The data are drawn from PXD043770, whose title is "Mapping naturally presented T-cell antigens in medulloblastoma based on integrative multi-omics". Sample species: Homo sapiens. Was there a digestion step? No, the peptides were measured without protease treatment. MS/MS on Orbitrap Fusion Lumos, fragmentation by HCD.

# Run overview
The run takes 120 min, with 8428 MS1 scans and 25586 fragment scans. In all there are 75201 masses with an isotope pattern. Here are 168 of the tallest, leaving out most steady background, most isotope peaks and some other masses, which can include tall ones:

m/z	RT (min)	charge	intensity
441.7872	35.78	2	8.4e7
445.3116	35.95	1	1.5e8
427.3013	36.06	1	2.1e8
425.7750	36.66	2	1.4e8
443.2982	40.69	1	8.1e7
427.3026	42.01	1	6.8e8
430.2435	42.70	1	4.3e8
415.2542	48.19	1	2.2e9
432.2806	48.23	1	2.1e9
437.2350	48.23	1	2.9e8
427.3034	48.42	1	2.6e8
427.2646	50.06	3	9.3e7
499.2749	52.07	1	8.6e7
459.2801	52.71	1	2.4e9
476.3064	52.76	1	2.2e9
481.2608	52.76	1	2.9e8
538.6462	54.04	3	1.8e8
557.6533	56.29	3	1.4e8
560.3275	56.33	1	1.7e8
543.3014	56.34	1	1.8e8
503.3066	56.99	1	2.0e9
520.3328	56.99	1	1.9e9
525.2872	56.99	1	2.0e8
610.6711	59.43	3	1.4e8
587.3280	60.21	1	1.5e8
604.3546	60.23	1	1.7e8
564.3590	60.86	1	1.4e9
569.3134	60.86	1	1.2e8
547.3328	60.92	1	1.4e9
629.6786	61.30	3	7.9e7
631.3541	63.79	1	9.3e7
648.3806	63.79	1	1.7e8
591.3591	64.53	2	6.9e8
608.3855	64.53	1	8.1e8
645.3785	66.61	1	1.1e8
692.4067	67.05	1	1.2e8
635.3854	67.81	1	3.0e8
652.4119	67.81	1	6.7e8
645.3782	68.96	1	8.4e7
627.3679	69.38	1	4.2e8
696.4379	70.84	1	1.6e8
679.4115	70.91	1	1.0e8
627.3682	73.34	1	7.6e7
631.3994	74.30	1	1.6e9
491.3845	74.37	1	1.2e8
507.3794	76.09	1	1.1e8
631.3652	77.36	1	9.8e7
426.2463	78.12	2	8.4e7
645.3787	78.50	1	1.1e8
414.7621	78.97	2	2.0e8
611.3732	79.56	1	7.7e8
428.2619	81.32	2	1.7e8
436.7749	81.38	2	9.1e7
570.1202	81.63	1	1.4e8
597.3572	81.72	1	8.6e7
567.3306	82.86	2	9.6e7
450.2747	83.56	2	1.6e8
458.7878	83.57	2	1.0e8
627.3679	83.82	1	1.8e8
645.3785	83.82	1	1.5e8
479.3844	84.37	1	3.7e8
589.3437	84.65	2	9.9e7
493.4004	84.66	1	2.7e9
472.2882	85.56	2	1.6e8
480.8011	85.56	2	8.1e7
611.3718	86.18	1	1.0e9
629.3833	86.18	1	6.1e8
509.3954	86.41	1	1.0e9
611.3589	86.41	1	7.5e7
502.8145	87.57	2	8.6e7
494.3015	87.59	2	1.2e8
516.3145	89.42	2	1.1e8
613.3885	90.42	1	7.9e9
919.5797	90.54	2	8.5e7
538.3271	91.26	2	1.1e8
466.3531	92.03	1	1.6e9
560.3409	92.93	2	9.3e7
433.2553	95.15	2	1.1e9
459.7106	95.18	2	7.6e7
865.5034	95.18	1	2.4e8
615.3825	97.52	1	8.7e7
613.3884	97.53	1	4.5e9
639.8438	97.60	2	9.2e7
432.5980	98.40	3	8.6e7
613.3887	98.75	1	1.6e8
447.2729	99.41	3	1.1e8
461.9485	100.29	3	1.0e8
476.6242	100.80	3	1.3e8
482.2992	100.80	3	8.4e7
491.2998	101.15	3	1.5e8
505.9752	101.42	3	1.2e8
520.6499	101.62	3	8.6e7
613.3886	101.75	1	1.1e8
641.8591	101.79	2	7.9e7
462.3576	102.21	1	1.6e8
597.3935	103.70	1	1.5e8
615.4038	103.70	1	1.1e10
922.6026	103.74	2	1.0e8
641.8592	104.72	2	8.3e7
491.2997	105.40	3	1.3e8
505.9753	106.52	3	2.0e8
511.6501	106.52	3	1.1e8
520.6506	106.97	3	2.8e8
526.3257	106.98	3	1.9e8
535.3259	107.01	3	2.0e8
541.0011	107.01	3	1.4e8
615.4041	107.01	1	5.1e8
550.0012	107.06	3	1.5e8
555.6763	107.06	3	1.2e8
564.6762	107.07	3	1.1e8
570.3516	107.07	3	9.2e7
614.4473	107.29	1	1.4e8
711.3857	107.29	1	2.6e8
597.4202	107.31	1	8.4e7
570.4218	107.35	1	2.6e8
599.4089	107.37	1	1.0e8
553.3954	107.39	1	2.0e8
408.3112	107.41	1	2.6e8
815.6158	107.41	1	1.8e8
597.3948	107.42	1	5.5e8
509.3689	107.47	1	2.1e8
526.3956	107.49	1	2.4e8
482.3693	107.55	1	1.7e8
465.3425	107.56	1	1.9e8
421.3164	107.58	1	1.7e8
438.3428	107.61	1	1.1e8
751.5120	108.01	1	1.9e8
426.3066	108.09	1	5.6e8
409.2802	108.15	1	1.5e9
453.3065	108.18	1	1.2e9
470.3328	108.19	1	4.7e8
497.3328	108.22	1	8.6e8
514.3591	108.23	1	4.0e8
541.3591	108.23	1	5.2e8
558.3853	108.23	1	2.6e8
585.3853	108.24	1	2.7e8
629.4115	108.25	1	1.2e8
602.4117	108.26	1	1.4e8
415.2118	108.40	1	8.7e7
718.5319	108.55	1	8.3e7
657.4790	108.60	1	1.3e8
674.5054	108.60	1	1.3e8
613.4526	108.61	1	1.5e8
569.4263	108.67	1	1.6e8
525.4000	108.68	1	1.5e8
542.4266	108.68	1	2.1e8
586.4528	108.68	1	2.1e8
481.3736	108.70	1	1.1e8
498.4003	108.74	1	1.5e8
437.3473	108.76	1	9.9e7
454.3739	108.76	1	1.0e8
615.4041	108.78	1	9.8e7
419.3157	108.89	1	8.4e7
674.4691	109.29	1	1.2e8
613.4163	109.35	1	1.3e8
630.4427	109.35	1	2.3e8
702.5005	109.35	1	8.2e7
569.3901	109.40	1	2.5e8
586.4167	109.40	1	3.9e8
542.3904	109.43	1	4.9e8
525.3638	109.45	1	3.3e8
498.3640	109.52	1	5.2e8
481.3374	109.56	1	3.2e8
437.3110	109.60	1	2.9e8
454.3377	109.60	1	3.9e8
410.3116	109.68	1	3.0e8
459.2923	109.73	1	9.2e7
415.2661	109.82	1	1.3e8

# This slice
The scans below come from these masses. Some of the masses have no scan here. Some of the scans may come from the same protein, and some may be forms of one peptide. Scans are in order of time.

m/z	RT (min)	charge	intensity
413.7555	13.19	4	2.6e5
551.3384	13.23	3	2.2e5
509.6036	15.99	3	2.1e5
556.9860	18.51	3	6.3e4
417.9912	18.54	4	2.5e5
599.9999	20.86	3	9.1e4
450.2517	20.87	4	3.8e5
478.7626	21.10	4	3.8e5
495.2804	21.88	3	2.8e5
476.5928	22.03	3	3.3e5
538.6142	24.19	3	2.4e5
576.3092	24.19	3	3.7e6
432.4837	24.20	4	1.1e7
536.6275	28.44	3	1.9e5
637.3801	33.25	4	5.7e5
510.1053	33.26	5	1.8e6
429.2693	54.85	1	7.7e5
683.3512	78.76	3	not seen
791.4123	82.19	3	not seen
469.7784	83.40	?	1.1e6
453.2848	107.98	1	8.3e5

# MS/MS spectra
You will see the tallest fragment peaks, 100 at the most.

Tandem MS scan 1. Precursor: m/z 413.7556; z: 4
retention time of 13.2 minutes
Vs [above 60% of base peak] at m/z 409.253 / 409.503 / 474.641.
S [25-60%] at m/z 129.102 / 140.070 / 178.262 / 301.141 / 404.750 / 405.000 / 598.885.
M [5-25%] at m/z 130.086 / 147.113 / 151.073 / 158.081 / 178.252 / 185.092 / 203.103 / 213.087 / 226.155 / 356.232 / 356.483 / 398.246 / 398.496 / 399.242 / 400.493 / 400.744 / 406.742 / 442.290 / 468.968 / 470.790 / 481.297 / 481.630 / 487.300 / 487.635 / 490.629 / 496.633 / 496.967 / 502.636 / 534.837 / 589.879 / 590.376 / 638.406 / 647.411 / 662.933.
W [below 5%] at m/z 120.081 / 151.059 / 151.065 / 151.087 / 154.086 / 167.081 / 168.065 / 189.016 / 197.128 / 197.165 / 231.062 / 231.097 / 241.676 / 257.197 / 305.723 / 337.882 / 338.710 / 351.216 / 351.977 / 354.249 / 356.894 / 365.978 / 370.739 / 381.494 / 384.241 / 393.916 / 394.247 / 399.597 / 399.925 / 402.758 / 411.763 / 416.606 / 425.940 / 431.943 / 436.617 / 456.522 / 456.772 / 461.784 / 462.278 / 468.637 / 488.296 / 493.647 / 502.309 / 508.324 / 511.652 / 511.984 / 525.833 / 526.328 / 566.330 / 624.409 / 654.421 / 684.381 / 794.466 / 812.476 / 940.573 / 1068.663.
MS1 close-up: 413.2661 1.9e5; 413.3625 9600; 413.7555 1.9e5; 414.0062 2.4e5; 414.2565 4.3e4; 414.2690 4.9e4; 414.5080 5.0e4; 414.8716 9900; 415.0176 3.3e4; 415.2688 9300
Possible identities:
- ETPKKKKKRFSFK | high, 99%
From: Myristoylated alanine-rich C-kinase substrate (MARCKS, P29966)
Matched peaks:
| m/z | ion |
|---|---|
| 409.253 | parent-H2O^4+ |
| 409.503 | parent-NH3^4+ |
| 474.641 | y11^3+ |
| 129.102 | y1-H2O |
| 598.885 | y9^2+ |
| 356.232 | y11^4+ |
| 356.483 | y11^4+ isotope |
| 662.933 | y10^2+ |
| 226.155 | internal-PK |
| 470.790 | y7^2+ |
| 203.103 | a2 |
| 534.837 | y8^2+ |
| 130.086 | y1-NH3 |
| 502.636 | b12^3+ |
| 442.290 | y10^3+ |
| 147.113 | y1 |
| 213.087 | b2-H2O |
| 590.376 | y9-NH3^2+ |
| 406.742 | y6^2+ |
| 589.879 | y9-H2O^2+ |
| 257.197 | internal-KK |
| 231.097 | b2 |
| 508.324 | y12^3+ |
| 940.573 | y7 |
| 812.476 | y6 |
| 526.328 | y8-NH3^2+ |
| 399.597 | y9^3+ |
| 525.833 | y8-H2O^2+ |
| 120.081 | imm. F |
| 654.421 | y10-NH3^2+ |
| 381.494 | y12^4+ |
| 684.381 | y5 |
| 1068.663 | y8 |
| 356.894 | y8^3+ |
| 462.278 | y7-NH3^2+ |
| 354.249 | internal-PKK |
| 461.784 | y7-H2O^2+ |
| 566.330 | b5-H2O |
| 794.466 | y6-H2O |
| 411.763 | b7-H2O^2+ |

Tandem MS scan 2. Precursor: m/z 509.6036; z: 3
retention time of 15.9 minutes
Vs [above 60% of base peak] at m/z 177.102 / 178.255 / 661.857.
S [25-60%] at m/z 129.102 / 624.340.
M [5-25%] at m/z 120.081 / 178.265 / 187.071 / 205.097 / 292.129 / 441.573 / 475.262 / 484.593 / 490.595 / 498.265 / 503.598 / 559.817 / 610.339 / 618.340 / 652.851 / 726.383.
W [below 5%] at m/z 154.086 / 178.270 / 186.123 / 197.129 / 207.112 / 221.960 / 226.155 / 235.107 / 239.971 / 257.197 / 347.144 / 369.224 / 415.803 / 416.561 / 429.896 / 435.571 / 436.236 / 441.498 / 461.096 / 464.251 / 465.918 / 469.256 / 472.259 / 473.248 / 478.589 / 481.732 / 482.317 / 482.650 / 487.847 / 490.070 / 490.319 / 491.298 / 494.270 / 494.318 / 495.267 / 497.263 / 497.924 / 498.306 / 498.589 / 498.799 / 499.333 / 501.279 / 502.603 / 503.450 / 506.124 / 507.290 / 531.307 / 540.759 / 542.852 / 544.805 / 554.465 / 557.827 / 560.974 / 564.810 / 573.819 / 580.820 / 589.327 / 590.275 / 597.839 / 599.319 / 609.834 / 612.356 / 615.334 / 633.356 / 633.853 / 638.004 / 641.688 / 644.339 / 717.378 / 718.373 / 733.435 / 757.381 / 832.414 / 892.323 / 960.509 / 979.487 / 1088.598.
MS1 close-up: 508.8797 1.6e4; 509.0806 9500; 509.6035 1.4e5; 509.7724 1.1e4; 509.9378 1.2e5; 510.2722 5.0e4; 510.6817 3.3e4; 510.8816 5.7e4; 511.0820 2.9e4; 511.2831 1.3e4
Possible identities:
- GFSFKKNKKEAGEG | high, 99%
From: Myristoylated alanine-rich C-kinase substrate (MARCKS, P29966)
Matched peaks:
| m/z | ion |
|---|---|
| 661.857 | b12^2+ |
| 177.102 | a2 |
| 120.081 | imm. F |
| 726.383 | b13^2+ |
| 503.598 | parent-H2O^3+ |
| 618.340 | y11^2+ |
| 187.071 | y2-H2O |
| 652.851 | b12-H2O^2+ |
| 205.097 | b2 |
| 490.595 | y13^3+ |
| 441.573 | y12^3+ |
| 292.129 | b3 |
| 832.414 | y8 |
| 718.373 | y7 |
| 544.805 | y10^2+ |
| 590.275 | y6 |
| 717.378 | b13-H2O^2+ |
| 960.509 | y9 |
| 207.112 | internal-FS-CO |
| 633.356 | b11^2+ |
| 597.839 | b10^2+ |
| 499.333 | internal-KKNK |
| 1088.598 | y10 |
| 257.197 | internal-KK |
| 235.107 | internal-FS |
| 491.298 | internal-SFKK |

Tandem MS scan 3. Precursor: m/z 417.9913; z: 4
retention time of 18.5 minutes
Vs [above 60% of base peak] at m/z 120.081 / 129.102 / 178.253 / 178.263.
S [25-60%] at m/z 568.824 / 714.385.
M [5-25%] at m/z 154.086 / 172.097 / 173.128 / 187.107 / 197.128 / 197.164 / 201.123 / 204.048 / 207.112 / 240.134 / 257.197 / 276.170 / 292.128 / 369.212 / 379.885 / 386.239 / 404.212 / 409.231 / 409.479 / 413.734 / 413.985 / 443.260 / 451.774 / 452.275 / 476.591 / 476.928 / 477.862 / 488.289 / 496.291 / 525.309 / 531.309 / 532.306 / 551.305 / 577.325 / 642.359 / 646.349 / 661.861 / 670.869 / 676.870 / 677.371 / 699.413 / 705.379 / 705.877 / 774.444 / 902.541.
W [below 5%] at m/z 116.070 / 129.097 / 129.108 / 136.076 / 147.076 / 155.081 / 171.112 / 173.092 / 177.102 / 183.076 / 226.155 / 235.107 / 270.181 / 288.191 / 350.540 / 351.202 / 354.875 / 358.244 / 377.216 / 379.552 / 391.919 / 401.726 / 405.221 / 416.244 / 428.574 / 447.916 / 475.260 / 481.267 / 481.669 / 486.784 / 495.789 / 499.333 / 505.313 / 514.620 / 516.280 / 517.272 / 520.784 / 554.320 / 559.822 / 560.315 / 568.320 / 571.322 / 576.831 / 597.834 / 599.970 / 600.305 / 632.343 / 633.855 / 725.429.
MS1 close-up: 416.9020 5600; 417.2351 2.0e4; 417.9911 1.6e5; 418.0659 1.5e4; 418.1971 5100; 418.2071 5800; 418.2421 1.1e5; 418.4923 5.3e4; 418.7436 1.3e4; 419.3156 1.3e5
Possible identities:
- KLSGFSFKKNKKEAG | high, 99%
From: Myristoylated alanine-rich C-kinase substrate (MARCKS, P29966)
Matched peaks:
| m/z | ion |
|---|---|
| 120.081 | imm. F |
| 568.824 | y10^2+ |
| 714.385 | y13^2+ |
| 525.309 | y9^2+ |
| 670.869 | y12^2+ |
| 369.212 | b4-NH3 |
| 413.985 | parent-NH3^4+ isotope |
| 386.239 | b4 |
| 774.444 | y7 |
| 452.275 | y8^2+ isotope |
| 451.774 | y8^2+ |
| 207.112 | internal-FS-CO |
| 413.734 | parent-NH3^4+ |
| 532.306 | y5 |
| 642.359 | y11^2+ |
| 173.128 | internal-LS-CO |
| 646.349 | y6 |
| 476.928 | y13^3+ isotope |
| 404.212 | y4 |
| 201.123 | internal-LS |
| 705.877 | y13-NH3^2+ |
| 476.591 | y13^3+ |
| 705.379 | y13-H2O^2+ |
| 902.541 | y8 |
| 276.170 | internal-FK |
| 257.197 | internal-KK |
| 443.260 | y8-NH3^2+ |
| 379.885 | b10^3+ |
| 661.861 | y12-H2O^2+ |
| 292.128 | internal-SGF |
| 560.315 | b10-H2O^2+ |
| 147.076 | y2 |
| 559.822 | y10-H2O^2+ |
| 358.244 | a4 |
| 516.280 | b5-NH3 |
| 379.552 | y10^3+ |
| 428.574 | y11^3+ |
| 499.333 | internal-KKNK |
| 350.540 | y9^3+ |
| 235.107 | internal-FS |

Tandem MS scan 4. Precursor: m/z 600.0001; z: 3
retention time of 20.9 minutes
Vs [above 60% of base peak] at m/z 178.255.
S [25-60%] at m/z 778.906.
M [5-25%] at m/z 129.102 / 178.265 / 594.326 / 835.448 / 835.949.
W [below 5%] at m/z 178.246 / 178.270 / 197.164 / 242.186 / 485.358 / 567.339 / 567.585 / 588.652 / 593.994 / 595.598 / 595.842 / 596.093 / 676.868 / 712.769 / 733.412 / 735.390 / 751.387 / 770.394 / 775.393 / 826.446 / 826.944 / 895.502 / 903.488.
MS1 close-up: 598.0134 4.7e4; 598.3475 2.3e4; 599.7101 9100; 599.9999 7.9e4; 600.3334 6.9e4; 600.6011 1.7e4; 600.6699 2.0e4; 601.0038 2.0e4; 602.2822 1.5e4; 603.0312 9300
Against scan 3, this peptide measures about 129.04 Da heavier. Moved by the same mass, divided by the ion's charge: scan 3's y6 to 775.393 (y7 here), y7 to 903.488 (y8 here), y12^2+ to 735.390 (y13^2+ here), y13^2+ to 778.906 (y14^2+ here).
Possible identities:
- KLSGFSFKKNKKEAGE | fairly high, 90%
From: Myristoylated alanine-rich C-kinase substrate (MARCKS, P29966)
Matched peaks:
| m/z | ion |
|---|---|
| 778.906 | y14^2+ |
| 835.949 | y15^2+ isotope |
| 594.326 | parent-NH3^3+ |
| 835.448 | y15^2+ |
| 593.994 | parent-H2O^3+ |
| 735.390 | y13^2+ |
| 826.944 | y15-H2O^2+ isotope |
| 903.488 | y8 |
| 775.393 | y7 |
| 770.394 | y14-NH3^2+ |
| 242.186 | b2 |
| 895.502 | b8 |
| 826.446 | y15-H2O^2+ |

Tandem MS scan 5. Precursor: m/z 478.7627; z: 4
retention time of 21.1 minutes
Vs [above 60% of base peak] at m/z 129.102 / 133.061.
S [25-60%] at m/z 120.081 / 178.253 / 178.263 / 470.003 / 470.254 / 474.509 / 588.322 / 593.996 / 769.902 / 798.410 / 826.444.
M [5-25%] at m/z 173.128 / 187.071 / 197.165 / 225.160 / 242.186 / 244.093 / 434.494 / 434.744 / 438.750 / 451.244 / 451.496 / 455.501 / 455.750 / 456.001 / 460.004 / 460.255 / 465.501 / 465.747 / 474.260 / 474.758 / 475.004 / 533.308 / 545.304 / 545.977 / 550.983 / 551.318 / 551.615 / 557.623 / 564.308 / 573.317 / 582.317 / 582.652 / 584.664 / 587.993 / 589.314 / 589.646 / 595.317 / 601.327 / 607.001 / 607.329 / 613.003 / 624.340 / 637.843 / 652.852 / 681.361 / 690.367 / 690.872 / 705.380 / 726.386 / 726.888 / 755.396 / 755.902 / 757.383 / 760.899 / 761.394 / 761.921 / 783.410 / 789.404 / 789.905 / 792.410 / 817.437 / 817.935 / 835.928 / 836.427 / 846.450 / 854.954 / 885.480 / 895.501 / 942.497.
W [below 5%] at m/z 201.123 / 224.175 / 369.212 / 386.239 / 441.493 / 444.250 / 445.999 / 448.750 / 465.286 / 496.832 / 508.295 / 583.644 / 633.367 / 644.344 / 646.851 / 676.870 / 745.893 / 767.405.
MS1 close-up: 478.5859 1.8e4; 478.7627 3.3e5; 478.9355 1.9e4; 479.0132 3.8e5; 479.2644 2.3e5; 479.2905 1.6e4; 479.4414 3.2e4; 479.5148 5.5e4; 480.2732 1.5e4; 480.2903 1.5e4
Compared with scan 4, the neutral mass is about 114.04 Da heavier. The peaks in common include that scan's b2 and b8. Shifted by that mass, divided by the ion's charge: that scan's y13^2+ to 792.410 (y15^2+ here), y14^2+ to 835.928 (y16^2+ here).
Possible identities:
- KLSGFSFKKNKKEAGEGG | high, 99%
From: Myristoylated alanine-rich C-kinase substrate (MARCKS, P29966)
Matched peaks:
| m/z | ion |
|---|---|
| 133.061 | y2 |
| 593.996 | b16^3+ |
| 474.509 | parent-NH3^4+ |
| 120.081 | imm. F |
| 613.003 | b17^3+ |
| 474.758 | parent-NH3^4+ isotope |
| 474.260 | parent-H2O^4+ |
| 551.318 | b15^3+ isotope |
| 550.983 | b15^3+ |
| 783.410 | y15-H2O^2+ |
| 681.361 | y13-H2O^2+ |
| 690.872 | y13^2+ isotope |
| 475.004 | parent-NH3^4+ 2nd isotope |
| 757.383 | y8-H2O |
| 225.160 | b2-NH3 |
| 595.317 | y17^3+ |
| 564.308 | y11-H2O^2+ |
| 244.093 | y3-H2O |
| 690.367 | y13^2+ |
| 637.843 | y12-H2O^2+ |
| 557.623 | y16^3+ |
| 792.410 | y15^2+ |
| 573.317 | y11^2+ |
| 533.308 | b5 |
| 895.501 | b8 |
| 242.186 | b2 |
| 835.928 | y16^2+ |
| 386.239 | b4 |
| 369.212 | b4-NH3 |
| 646.851 | y12^2+ |
| 633.367 | b11^2+ |
| 224.175 | b2-H2O |
| 767.405 | b7 |
| 508.295 | b13^3+ |
| 465.286 | b12^3+ |

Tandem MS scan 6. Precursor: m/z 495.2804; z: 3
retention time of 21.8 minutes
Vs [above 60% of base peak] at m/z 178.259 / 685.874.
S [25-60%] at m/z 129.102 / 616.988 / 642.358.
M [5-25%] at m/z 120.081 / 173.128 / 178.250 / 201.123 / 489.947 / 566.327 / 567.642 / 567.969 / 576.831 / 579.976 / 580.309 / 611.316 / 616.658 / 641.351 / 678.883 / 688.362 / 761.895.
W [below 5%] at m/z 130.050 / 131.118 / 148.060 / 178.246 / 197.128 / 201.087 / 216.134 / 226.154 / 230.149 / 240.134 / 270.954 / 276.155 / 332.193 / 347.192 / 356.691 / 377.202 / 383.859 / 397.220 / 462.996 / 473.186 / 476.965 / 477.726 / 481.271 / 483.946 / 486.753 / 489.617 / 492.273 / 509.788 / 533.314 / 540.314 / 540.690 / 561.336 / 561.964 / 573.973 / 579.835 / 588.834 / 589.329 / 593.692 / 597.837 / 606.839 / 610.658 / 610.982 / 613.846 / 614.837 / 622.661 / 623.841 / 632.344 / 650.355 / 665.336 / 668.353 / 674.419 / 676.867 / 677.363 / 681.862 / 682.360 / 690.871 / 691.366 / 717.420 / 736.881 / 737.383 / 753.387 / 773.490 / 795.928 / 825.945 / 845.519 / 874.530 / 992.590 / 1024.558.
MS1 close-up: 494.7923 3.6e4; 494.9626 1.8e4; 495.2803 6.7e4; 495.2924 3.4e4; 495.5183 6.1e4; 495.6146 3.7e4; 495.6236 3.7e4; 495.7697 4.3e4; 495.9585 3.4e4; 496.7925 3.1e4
Against scan 3, this peptide measures about 185.12 Da lighter. Shifted by that mass: scan 3's b4 to 201.123 (b2 here), y5 to 347.192 (y3 here), y7 to 589.329 (y5 here), y8 to 717.420 (y6 here).
Possible identities:
- LSGFSFKKNKKEA | high, 99%
From: Myristoylated alanine-rich C-kinase substrate (MARCKS, P29966)
Matched peaks:
| m/z | ion |
|---|---|
| 685.874 | y12^2+ |
| 642.358 | y11^2+ |
| 173.128 | a2 |
| 201.123 | b2 |
| 120.081 | imm. F |
| 540.314 | y9^2+ |
| 677.363 | y12-NH3^2+ |
| 613.846 | y10^2+ |
| 676.867 | y12-H2O^2+ |
| 717.420 | y6 |
| 589.329 | y5 |
| 201.087 | y2-H2O |
| 845.519 | y7 |
| 240.134 | b3-H2O |
| 347.192 | y3 |
| 230.149 | a3 |
| 992.590 | y8 |

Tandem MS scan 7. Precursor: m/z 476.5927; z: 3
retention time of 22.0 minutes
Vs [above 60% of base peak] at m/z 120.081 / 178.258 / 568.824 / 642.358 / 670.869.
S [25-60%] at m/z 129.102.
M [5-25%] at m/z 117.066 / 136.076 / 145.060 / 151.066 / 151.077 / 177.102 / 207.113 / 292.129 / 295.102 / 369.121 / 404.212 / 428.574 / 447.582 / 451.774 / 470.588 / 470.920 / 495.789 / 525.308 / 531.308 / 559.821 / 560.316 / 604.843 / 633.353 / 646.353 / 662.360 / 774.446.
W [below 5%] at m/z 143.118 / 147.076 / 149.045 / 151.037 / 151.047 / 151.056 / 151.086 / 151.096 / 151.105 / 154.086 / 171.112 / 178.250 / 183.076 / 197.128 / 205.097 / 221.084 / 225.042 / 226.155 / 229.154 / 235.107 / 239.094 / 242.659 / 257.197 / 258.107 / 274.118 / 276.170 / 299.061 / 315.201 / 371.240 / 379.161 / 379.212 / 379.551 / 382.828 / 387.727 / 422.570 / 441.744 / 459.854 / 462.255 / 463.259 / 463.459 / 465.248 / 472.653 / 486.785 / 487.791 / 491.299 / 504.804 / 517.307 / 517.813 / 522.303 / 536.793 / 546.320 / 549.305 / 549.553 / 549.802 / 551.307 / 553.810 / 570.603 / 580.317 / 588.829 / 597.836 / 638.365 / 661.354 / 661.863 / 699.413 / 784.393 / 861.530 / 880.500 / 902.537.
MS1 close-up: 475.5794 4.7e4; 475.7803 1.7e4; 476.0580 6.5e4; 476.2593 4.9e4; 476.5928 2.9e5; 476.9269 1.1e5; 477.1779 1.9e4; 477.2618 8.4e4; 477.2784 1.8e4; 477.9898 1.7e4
Compared with scan 3, this peptide measures about 241.18 Da lighter. Recurring here: that scan's y8, y8^2+, y9^2+, y10^2+, y10^3+, y11^2+, y11^3+ and y12^2+. Moved by the same mass: scan 3's b4 to 145.060 (b2 here).
Possible identities:
- SGFSFKKNKKEAG | high, 99%
From: Myristoylated alanine-rich C-kinase substrate (MARCKS, P29966)
Matched peaks:
| m/z | ion |
|---|---|
| 568.824 | y10^2+ |
| 120.081 | imm. F |
| 642.358 | y11^2+ |
| 670.869 | y12^2+ |
| 145.060 | b2 |
| 428.574 | y11^3+ |
| 525.308 | y9^2+ |
| 117.066 | a2 |
| 447.582 | y12^3+ |
| 774.446 | y7 |
| 633.353 | y11-H2O^2+ |
| 560.316 | y10-NH3^2+ |
| 177.102 | internal-GF-CO |
| 207.113 | internal-FS-CO |
| 404.212 | y4 |
| 470.920 | parent-NH3^3+ |
| 646.353 | y6 |
| 292.129 | b3 |
| 470.588 | parent-H2O^3+ |
| 559.821 | y10-H2O^2+ |
| 451.774 | y8^2+ |
| 662.360 | y12-NH3^2+ |
| 902.537 | y8 |
| 276.170 | internal-FK |
| 147.076 | y2 |
| 235.107 | internal-FS |
| 258.107 | y3-H2O |
| 661.863 | y12-H2O^2+ |
| 379.551 | y10^3+ |
| 205.097 | internal-GF |
| 387.727 | y7^2+ |
| 274.118 | b3-H2O |
| 257.197 | internal-KK |
| 379.212 | y7-NH3^2+ |
| 379.161 | b4 |
| 491.299 | internal-SFKK |
| 371.240 | internal-KKN |

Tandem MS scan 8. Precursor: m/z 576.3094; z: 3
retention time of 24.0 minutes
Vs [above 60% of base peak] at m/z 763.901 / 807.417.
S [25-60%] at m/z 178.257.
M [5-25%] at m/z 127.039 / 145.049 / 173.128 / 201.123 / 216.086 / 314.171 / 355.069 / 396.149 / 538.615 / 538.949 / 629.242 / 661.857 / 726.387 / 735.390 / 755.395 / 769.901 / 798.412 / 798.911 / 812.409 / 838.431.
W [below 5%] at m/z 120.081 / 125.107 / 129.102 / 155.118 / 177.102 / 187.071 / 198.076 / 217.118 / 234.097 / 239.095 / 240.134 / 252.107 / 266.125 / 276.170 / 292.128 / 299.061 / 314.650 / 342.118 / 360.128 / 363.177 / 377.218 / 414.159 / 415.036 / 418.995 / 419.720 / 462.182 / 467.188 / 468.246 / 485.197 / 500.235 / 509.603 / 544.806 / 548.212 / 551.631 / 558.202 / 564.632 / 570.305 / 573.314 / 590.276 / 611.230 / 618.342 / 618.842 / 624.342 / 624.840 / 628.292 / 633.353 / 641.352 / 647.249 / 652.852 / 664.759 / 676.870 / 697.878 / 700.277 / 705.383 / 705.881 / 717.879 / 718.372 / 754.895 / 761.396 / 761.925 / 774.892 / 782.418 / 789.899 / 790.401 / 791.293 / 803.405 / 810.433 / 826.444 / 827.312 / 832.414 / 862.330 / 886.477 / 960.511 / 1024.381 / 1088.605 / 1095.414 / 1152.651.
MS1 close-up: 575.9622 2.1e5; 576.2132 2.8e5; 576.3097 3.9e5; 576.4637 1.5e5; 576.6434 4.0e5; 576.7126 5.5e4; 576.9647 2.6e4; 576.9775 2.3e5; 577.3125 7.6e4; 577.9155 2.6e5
Against scan 2, this peptide measures about 200.12 Da heavier. Shared peaks include scan 2's y6, y7, y8, y9, y10, y10^2+ and y11^2+. Moved by the same mass, divided by the ion's charge: scan 2's b12^2+ to 761.925 (b14^2+ here), b13^2+ to 826.444 (b15^2+ here).
Possible identities:
- LSGFSFKKNKKEAGEG | high, 99%
From: Myristoylated alanine-rich C-kinase substrate (MARCKS, P29966)
Matched peaks:
| m/z | ion |
|---|---|
| 807.417 | y15^2+ |
| 763.901 | y14^2+ |
| 173.128 | a2 |
| 201.123 | b2 |
| 661.857 | y12^2+ |
| 538.949 | y15^3+ isotope |
| 798.911 | y15-NH3^2+ |
| 538.615 | y15^3+ |
| 726.387 | y13-H2O^2+ |
| 735.390 | y13^2+ |
| 798.412 | y15-H2O^2+ |
| 755.395 | y14-NH3^2+ |
| 754.895 | y14-H2O^2+ |
| 960.511 | y9 |
| 240.134 | b3-H2O |
| 832.414 | y8 |
| 509.603 | y14^3+ |
| 826.444 | b15^2+ |
| 187.071 | y2-H2O |
| 590.276 | y6 |
| 570.305 | parent-H2O^3+ |
| 761.925 | b14^2+ |
| 618.842 | y11^2+ isotope |
| 618.342 | y11^2+ |
| 120.081 | imm. F |
| 292.128 | internal-SGF |
| 544.806 | y10^2+ |
| 1088.605 | y10 |
| 718.372 | y7 |
| 462.182 | y5 |
| 276.170 | internal-FK |
| 652.852 | y12-H2O^2+ |

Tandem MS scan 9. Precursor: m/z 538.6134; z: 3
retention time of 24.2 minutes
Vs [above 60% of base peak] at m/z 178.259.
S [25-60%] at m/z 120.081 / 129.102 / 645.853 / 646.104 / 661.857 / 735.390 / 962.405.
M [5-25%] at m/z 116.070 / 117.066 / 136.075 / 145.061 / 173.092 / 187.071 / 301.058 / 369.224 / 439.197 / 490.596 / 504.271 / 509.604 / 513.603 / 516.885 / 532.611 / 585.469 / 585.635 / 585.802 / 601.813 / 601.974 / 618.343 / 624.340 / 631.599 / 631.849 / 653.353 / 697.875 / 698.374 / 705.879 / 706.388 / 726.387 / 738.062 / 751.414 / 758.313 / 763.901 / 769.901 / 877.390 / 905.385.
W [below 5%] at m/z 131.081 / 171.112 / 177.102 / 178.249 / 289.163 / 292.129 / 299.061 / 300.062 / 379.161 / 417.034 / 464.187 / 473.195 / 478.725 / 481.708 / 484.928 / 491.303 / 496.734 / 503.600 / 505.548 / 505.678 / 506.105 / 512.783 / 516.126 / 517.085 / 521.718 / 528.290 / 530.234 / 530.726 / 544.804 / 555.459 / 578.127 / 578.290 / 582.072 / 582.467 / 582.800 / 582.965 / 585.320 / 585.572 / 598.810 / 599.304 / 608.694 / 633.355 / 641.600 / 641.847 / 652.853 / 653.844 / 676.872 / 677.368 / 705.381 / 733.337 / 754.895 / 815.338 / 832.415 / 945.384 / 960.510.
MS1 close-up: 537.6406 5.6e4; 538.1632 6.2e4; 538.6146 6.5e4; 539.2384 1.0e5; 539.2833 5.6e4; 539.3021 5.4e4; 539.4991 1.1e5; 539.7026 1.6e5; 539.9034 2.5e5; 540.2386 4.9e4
Against scan 2, this peptide measures about 87.03 Da heavier. The peaks in common include scan 2's y8, y9, y10^2+, y11^2+ and y13^3+. Moved by the same mass, divided by the ion's charge: that scan's b2 to 292.129 (b3 here), b3 to 379.161 (b4 here), b11^2+ to 676.872 (b12^2+ here), b12^2+ to 705.381 (b13^2+ here), b13^2+ to 769.901 (b14^2+ here).
Possible identities:
- SGFSFKKNKKEAGEG | high, 99%
From: Myristoylated alanine-rich C-kinase substrate (MARCKS, P29966)
Matched peaks:
| m/z | ion |
|---|---|
| 661.857 | y12^2+ |
| 120.081 | imm. F |
| 735.390 | y13^2+ |
| 763.901 | y14^2+ |
| 769.901 | b14^2+ |
| 532.611 | parent-H2O^3+ |
| 145.061 | b2 |
| 490.596 | y13^3+ |
| 726.387 | y13-H2O^2+ |
| 187.071 | y2-H2O |
| 705.879 | b13^2+ isotope |
| 504.271 | b9-NH3^2+ |
| 117.066 | a2 |
| 509.604 | y14^3+ |
| 618.343 | y11^2+ |
| 439.197 | internal-GFSF |
| 653.353 | y12-H2O^2+ isotope |
| 705.381 | b13^2+ |
| 832.415 | y8 |
| 652.853 | y12-H2O^2+ |
| 292.129 | b3 |
| 544.804 | y10^2+ |
| 960.510 | y9 |
| 754.895 | y14-H2O^2+ |
| 512.783 | b9^2+ |
| 676.872 | b12^2+ |
| 379.161 | b4 |

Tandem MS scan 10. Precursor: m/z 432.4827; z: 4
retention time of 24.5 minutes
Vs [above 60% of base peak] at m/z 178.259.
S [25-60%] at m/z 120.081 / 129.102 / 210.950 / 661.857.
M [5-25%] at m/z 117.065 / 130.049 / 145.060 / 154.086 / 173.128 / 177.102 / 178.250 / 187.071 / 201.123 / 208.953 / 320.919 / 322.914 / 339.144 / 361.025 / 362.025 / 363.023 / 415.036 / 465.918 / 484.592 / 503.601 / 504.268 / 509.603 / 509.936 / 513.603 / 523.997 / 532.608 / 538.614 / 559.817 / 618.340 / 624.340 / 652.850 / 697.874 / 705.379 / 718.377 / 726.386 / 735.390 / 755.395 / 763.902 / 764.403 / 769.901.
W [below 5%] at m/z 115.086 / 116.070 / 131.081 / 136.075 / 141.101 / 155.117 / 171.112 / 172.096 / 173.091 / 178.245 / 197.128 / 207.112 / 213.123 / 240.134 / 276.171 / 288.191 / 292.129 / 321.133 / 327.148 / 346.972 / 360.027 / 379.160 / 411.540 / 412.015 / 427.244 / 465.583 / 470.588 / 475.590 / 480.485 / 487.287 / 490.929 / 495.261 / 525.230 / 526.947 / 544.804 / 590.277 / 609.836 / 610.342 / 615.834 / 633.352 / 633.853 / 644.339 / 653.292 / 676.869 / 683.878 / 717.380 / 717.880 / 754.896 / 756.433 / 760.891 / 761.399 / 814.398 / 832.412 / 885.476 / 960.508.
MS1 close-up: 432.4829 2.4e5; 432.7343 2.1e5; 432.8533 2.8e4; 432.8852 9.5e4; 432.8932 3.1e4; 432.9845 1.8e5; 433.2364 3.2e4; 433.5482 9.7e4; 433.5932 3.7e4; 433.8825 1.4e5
Same neutral mass as scan 8, in a different charge state and at about the same time. The peaks in common include scan 8's y9, y10^2+, y11^2+, y12^2+, y13^2+, y14^2+, y14^3+ and y15^3+.
Possible identities:
- LSGFSFKKNKKEAGEG | high, 99%
From: Myristoylated alanine-rich C-kinase substrate (MARCKS, P29966)
Matched peaks:
| m/z | ion |
|---|---|
| 120.081 | imm. F |
| 661.857 | y12^2+ |
| 187.071 | y2-H2O |
| 538.614 | y15^3+ |
| 652.850 | y12-H2O^2+ |
| 726.386 | y13-H2O^2+ |
| 735.390 | y13^2+ |
| 173.128 | a2 |
| 509.936 | y14^3+ isotope |
| 764.403 | y14^2+ isotope |
| 201.123 | b2 |
| 763.902 | y14^2+ |
| 618.340 | y11^2+ |
| 509.603 | y14^3+ |
| 755.395 | y14-NH3^2+ |
| 718.377 | y7 |
| 590.277 | y6 |
| 544.804 | y10^2+ |
| 754.896 | y14-H2O^2+ |
| 379.160 | internal-SGFS |
| 292.129 | internal-SGF |
| 240.134 | b3-H2O |
| 832.412 | y8 |
| 960.508 | y9 |
| 814.398 | y8-H2O |

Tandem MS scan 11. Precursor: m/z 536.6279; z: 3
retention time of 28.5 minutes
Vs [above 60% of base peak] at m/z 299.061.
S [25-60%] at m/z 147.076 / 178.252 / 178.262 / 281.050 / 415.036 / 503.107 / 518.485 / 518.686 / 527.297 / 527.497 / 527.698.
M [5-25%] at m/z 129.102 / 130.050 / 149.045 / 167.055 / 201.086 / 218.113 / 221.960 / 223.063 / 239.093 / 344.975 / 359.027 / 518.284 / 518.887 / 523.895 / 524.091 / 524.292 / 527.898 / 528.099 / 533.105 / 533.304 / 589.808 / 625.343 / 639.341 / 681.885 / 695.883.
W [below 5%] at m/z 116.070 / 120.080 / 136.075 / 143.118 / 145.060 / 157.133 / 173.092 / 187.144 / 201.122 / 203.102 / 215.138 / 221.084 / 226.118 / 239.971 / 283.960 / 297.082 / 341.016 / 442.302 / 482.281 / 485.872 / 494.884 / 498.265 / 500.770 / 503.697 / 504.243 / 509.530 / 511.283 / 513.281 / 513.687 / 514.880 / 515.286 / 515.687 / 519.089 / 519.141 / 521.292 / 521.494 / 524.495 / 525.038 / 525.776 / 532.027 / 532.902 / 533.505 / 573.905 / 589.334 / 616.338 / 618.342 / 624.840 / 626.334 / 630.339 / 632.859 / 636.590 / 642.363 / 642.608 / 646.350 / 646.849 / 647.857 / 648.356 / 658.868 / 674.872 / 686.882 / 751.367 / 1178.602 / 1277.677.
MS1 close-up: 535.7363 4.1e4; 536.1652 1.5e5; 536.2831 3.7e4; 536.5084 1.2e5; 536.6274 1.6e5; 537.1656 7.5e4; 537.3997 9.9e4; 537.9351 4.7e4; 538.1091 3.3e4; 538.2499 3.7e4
Possible identities:
- ITKVM[Oxidation]SKSSAEVIAQ | fairly high, 90%
From: Dihydropyrimidinase-related protein 2 (DPYSL2, Q16555)
Matched peaks:
| m/z | ion |
|---|---|
| 147.076 | y1 |
| 639.341 | b12^2+ |
| 218.113 | y2 |
| 130.050 | y1-NH3 |
| 589.808 | b11^2+ |
| 201.086 | y2-NH3 |
| 695.883 | b13^2+ |
| 630.339 | y6 |
| 215.138 | b2 |
| 187.144 | a2 |
| 686.882 | b13-H2O^2+ |
| 589.334 | b5 |
| 442.302 | b4 |
| 1277.677 | b12 |
| 1178.602 | b11 |

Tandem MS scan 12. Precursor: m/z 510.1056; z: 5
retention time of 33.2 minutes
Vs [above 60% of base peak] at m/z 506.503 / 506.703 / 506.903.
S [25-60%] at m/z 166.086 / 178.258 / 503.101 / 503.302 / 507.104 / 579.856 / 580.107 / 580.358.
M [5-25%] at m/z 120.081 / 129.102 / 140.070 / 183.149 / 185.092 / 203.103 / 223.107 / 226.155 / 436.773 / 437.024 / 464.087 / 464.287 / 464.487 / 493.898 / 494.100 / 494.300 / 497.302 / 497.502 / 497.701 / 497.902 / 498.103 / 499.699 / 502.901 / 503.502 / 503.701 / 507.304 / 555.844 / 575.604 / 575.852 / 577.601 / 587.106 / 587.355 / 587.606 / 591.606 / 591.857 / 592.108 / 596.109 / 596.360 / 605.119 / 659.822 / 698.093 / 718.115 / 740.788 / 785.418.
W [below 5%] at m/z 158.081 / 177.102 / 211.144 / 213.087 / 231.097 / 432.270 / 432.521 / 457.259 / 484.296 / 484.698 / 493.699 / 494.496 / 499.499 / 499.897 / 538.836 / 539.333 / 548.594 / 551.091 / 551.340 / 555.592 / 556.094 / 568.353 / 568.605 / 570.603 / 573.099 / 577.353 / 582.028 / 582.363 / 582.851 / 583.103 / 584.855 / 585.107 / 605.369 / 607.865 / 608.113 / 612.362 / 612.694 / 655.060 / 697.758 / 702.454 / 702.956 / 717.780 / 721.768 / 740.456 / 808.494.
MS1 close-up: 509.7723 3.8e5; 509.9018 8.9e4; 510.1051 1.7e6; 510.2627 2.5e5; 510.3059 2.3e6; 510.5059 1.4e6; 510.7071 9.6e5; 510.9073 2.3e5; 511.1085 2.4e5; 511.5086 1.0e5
Against scan 1, this peptide measures about 894.50 Da heavier. Recurring here: scan 1's b2. Moved by the same mass, divided by the ion's charge: scan 1's y8^3+ to 655.060 (y16^3+ here), y9^3+ to 697.758 (y17^3+ here), y10^3+ to 740.456 (y18^3+ here).
Possible identities:
- ETPKKKKKRFSFKKSFKLSGF | fairly high, 90%
From: Myristoylated alanine-rich C-kinase substrate (MARCKS, P29966)
Matched peaks:
| m/z | ion |
|---|---|
| 506.703 | parent-NH3^5+ |
| 506.903 | parent-NH3^5+ isotope |
| 506.503 | parent-H2O^5+ |
| 507.104 | parent-NH3^5+ 2nd isotope |
| 166.086 | y1 |
| 120.081 | imm. F |
| 507.304 | parent-NH3^5+ 3rd isotope |
| 785.418 | y7 |
| 203.103 | a2 |
| 464.287 | y19^5+ isotope |
| 740.788 | y18^3+ isotope |
| 698.093 | y17^3+ isotope |
| 464.087 | y19^5+ |
| 223.107 | y2 |
| 464.487 | y19^5+ 2nd isotope |
| 213.087 | b2-H2O |
| 432.270 | internal-KRF |
| 697.758 | y17^3+ |
| 612.694 | y15^3+ isotope |
| 740.456 | y18^3+ |
| 655.060 | y16^3+ |
| 231.097 | b2 |
| 808.494 | b13-H2O^2+ |
| 484.296 | y20^5+ |
| 612.362 | y15^3+ |
| 457.259 | y8^2+ |

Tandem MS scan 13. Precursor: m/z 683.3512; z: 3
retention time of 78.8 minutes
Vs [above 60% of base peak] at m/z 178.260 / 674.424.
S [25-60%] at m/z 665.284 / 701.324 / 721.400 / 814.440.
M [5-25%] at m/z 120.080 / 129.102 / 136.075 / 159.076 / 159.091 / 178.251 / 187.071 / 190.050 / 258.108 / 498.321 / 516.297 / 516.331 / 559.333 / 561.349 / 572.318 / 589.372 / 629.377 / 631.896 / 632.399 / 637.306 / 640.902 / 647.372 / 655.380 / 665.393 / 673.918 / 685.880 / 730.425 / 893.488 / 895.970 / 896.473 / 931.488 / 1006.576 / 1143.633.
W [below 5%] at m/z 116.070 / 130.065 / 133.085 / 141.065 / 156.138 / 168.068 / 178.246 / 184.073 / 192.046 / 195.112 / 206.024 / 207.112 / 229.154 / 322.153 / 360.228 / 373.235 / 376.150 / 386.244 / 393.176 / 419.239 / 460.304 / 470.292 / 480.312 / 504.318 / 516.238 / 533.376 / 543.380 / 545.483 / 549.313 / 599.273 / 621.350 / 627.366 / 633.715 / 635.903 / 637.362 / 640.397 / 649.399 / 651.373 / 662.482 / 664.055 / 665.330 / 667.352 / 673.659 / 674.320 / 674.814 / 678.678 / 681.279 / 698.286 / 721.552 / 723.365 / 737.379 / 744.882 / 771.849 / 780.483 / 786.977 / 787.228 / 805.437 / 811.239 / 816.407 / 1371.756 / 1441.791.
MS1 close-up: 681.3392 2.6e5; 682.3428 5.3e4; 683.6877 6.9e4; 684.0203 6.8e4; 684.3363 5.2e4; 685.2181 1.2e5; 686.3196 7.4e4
Possible identities:
- GEAYWAGGLHLYTPLPFR | high, 99%
From: Sorting and assembly machinery component 50 homolog (SAMM50, Q9Y512)
Matched peaks:
| m/z | ion |
|---|---|
| 701.324 | b13-H2O^2+ |
| 814.440 | y14^2+ |
| 721.400 | y13^2+ |
| 187.071 | b2 |
| 258.108 | b3 |
| 629.377 | y5 |
| 893.488 | y7 |
| 896.473 | y15^2+ isotope |
| 136.075 | imm. Y |
| 159.076 | a2 |
| 931.488 | y16^2+ |
| 685.880 | y12^2+ |
| 1006.576 | y8 |
| 895.970 | y15^2+ |
| 1143.633 | y9 |
| 120.080 | imm. F |
| 159.091 | imm. W |
| 730.425 | y6 |
| 572.318 | y9^2+ |
| 805.437 | y14-H2O^2+ |
| 419.239 | y3 |
| 1441.791 | y13 |

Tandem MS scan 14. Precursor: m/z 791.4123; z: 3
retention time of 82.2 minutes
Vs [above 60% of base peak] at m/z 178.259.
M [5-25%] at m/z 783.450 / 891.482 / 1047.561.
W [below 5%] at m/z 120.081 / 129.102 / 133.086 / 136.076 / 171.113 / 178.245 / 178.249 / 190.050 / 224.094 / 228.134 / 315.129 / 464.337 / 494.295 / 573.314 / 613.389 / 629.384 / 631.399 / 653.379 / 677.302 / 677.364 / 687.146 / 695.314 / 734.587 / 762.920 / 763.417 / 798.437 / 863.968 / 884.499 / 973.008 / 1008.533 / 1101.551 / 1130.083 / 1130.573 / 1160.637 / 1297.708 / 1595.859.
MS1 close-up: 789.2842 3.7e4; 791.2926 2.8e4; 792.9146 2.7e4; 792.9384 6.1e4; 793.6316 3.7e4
Possible identities:
- LGGEAYWAGGLHLYTPLPFRPG | high, 99%
From: Sorting and assembly machinery component 50 homolog (SAMM50, Q9Y512)
Matched peaks:
| m/z | ion |
|---|---|
| 783.450 | y7 |
| 1047.561 | y9 |
| 891.482 | y16^2+ |
| 1008.533 | y18^2+ |
| 1160.637 | y10 |
| 120.081 | imm. F |
| 884.499 | y8 |
| 573.314 | y5 |
| 171.113 | b2 |
| 973.008 | y17^2+ |
| 798.437 | y15^2+ |
| 136.076 | imm. Y |
| 1101.551 | y20^2+ |
| 1297.708 | y11 |
| 315.129 | internal-GGEA |
| 763.417 | y14^2+ isotope |
| 1595.859 | y15 |
| 228.134 | b3 |
| 762.920 | y14^2+ |

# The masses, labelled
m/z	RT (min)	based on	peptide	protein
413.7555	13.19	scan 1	ETPKKKKKRFSFK	MARCKS
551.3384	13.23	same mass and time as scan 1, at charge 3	ETPKKKKKRFSFK	MARCKS
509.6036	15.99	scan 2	GFSFKKNKKEAGEG	MARCKS
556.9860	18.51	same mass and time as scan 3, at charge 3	KLSGFSFKKNKKEAG	MARCKS
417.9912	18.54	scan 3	KLSGFSFKKNKKEAG	MARCKS
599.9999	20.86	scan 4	KLSGFSFKKNKKEAGE	MARCKS
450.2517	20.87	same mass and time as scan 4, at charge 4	KLSGFSFKKNKKEAGE	MARCKS
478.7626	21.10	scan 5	KLSGFSFKKNKKEAGEGG	MARCKS
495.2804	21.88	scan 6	LSGFSFKKNKKEA	MARCKS
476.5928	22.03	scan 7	SGFSFKKNKKEAG	MARCKS
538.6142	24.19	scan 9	SGFSFKKNKKEAGEG	MARCKS
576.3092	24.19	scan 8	LSGFSFKKNKKEAGEG	MARCKS
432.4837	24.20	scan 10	LSGFSFKKNKKEAGEG	MARCKS
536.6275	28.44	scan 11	ITKVM[Oxidation]SKSSAEVIAQ	DPYSL2
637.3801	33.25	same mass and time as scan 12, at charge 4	ETPKKKKKRFSFKKSFKLSGF	MARCKS
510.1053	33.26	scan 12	ETPKKKKKRFSFKKSFKLSGF	MARCKS
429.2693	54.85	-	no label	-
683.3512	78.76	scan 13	GEAYWAGGLHLYTPLPFR	SAMM50
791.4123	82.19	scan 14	LGGEAYWAGGLHLYTPLPFRPG	SAMM50
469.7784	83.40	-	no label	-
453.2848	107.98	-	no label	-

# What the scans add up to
- Scans 1, 2, 3, 4, 5, 6, 7, 8, 9, 10 and 12: 10 peptides of Myristoylated alanine-rich C-kinase substrate (MARCKS, P29966). These scans cover residues 149-182 of its 332 residues.
- Scans 13 and 14: 2 peptides of Sorting and assembly machinery component 50 homolog (SAMM50, Q9Y512). These scans cover residues 362-383 of its 469 residues.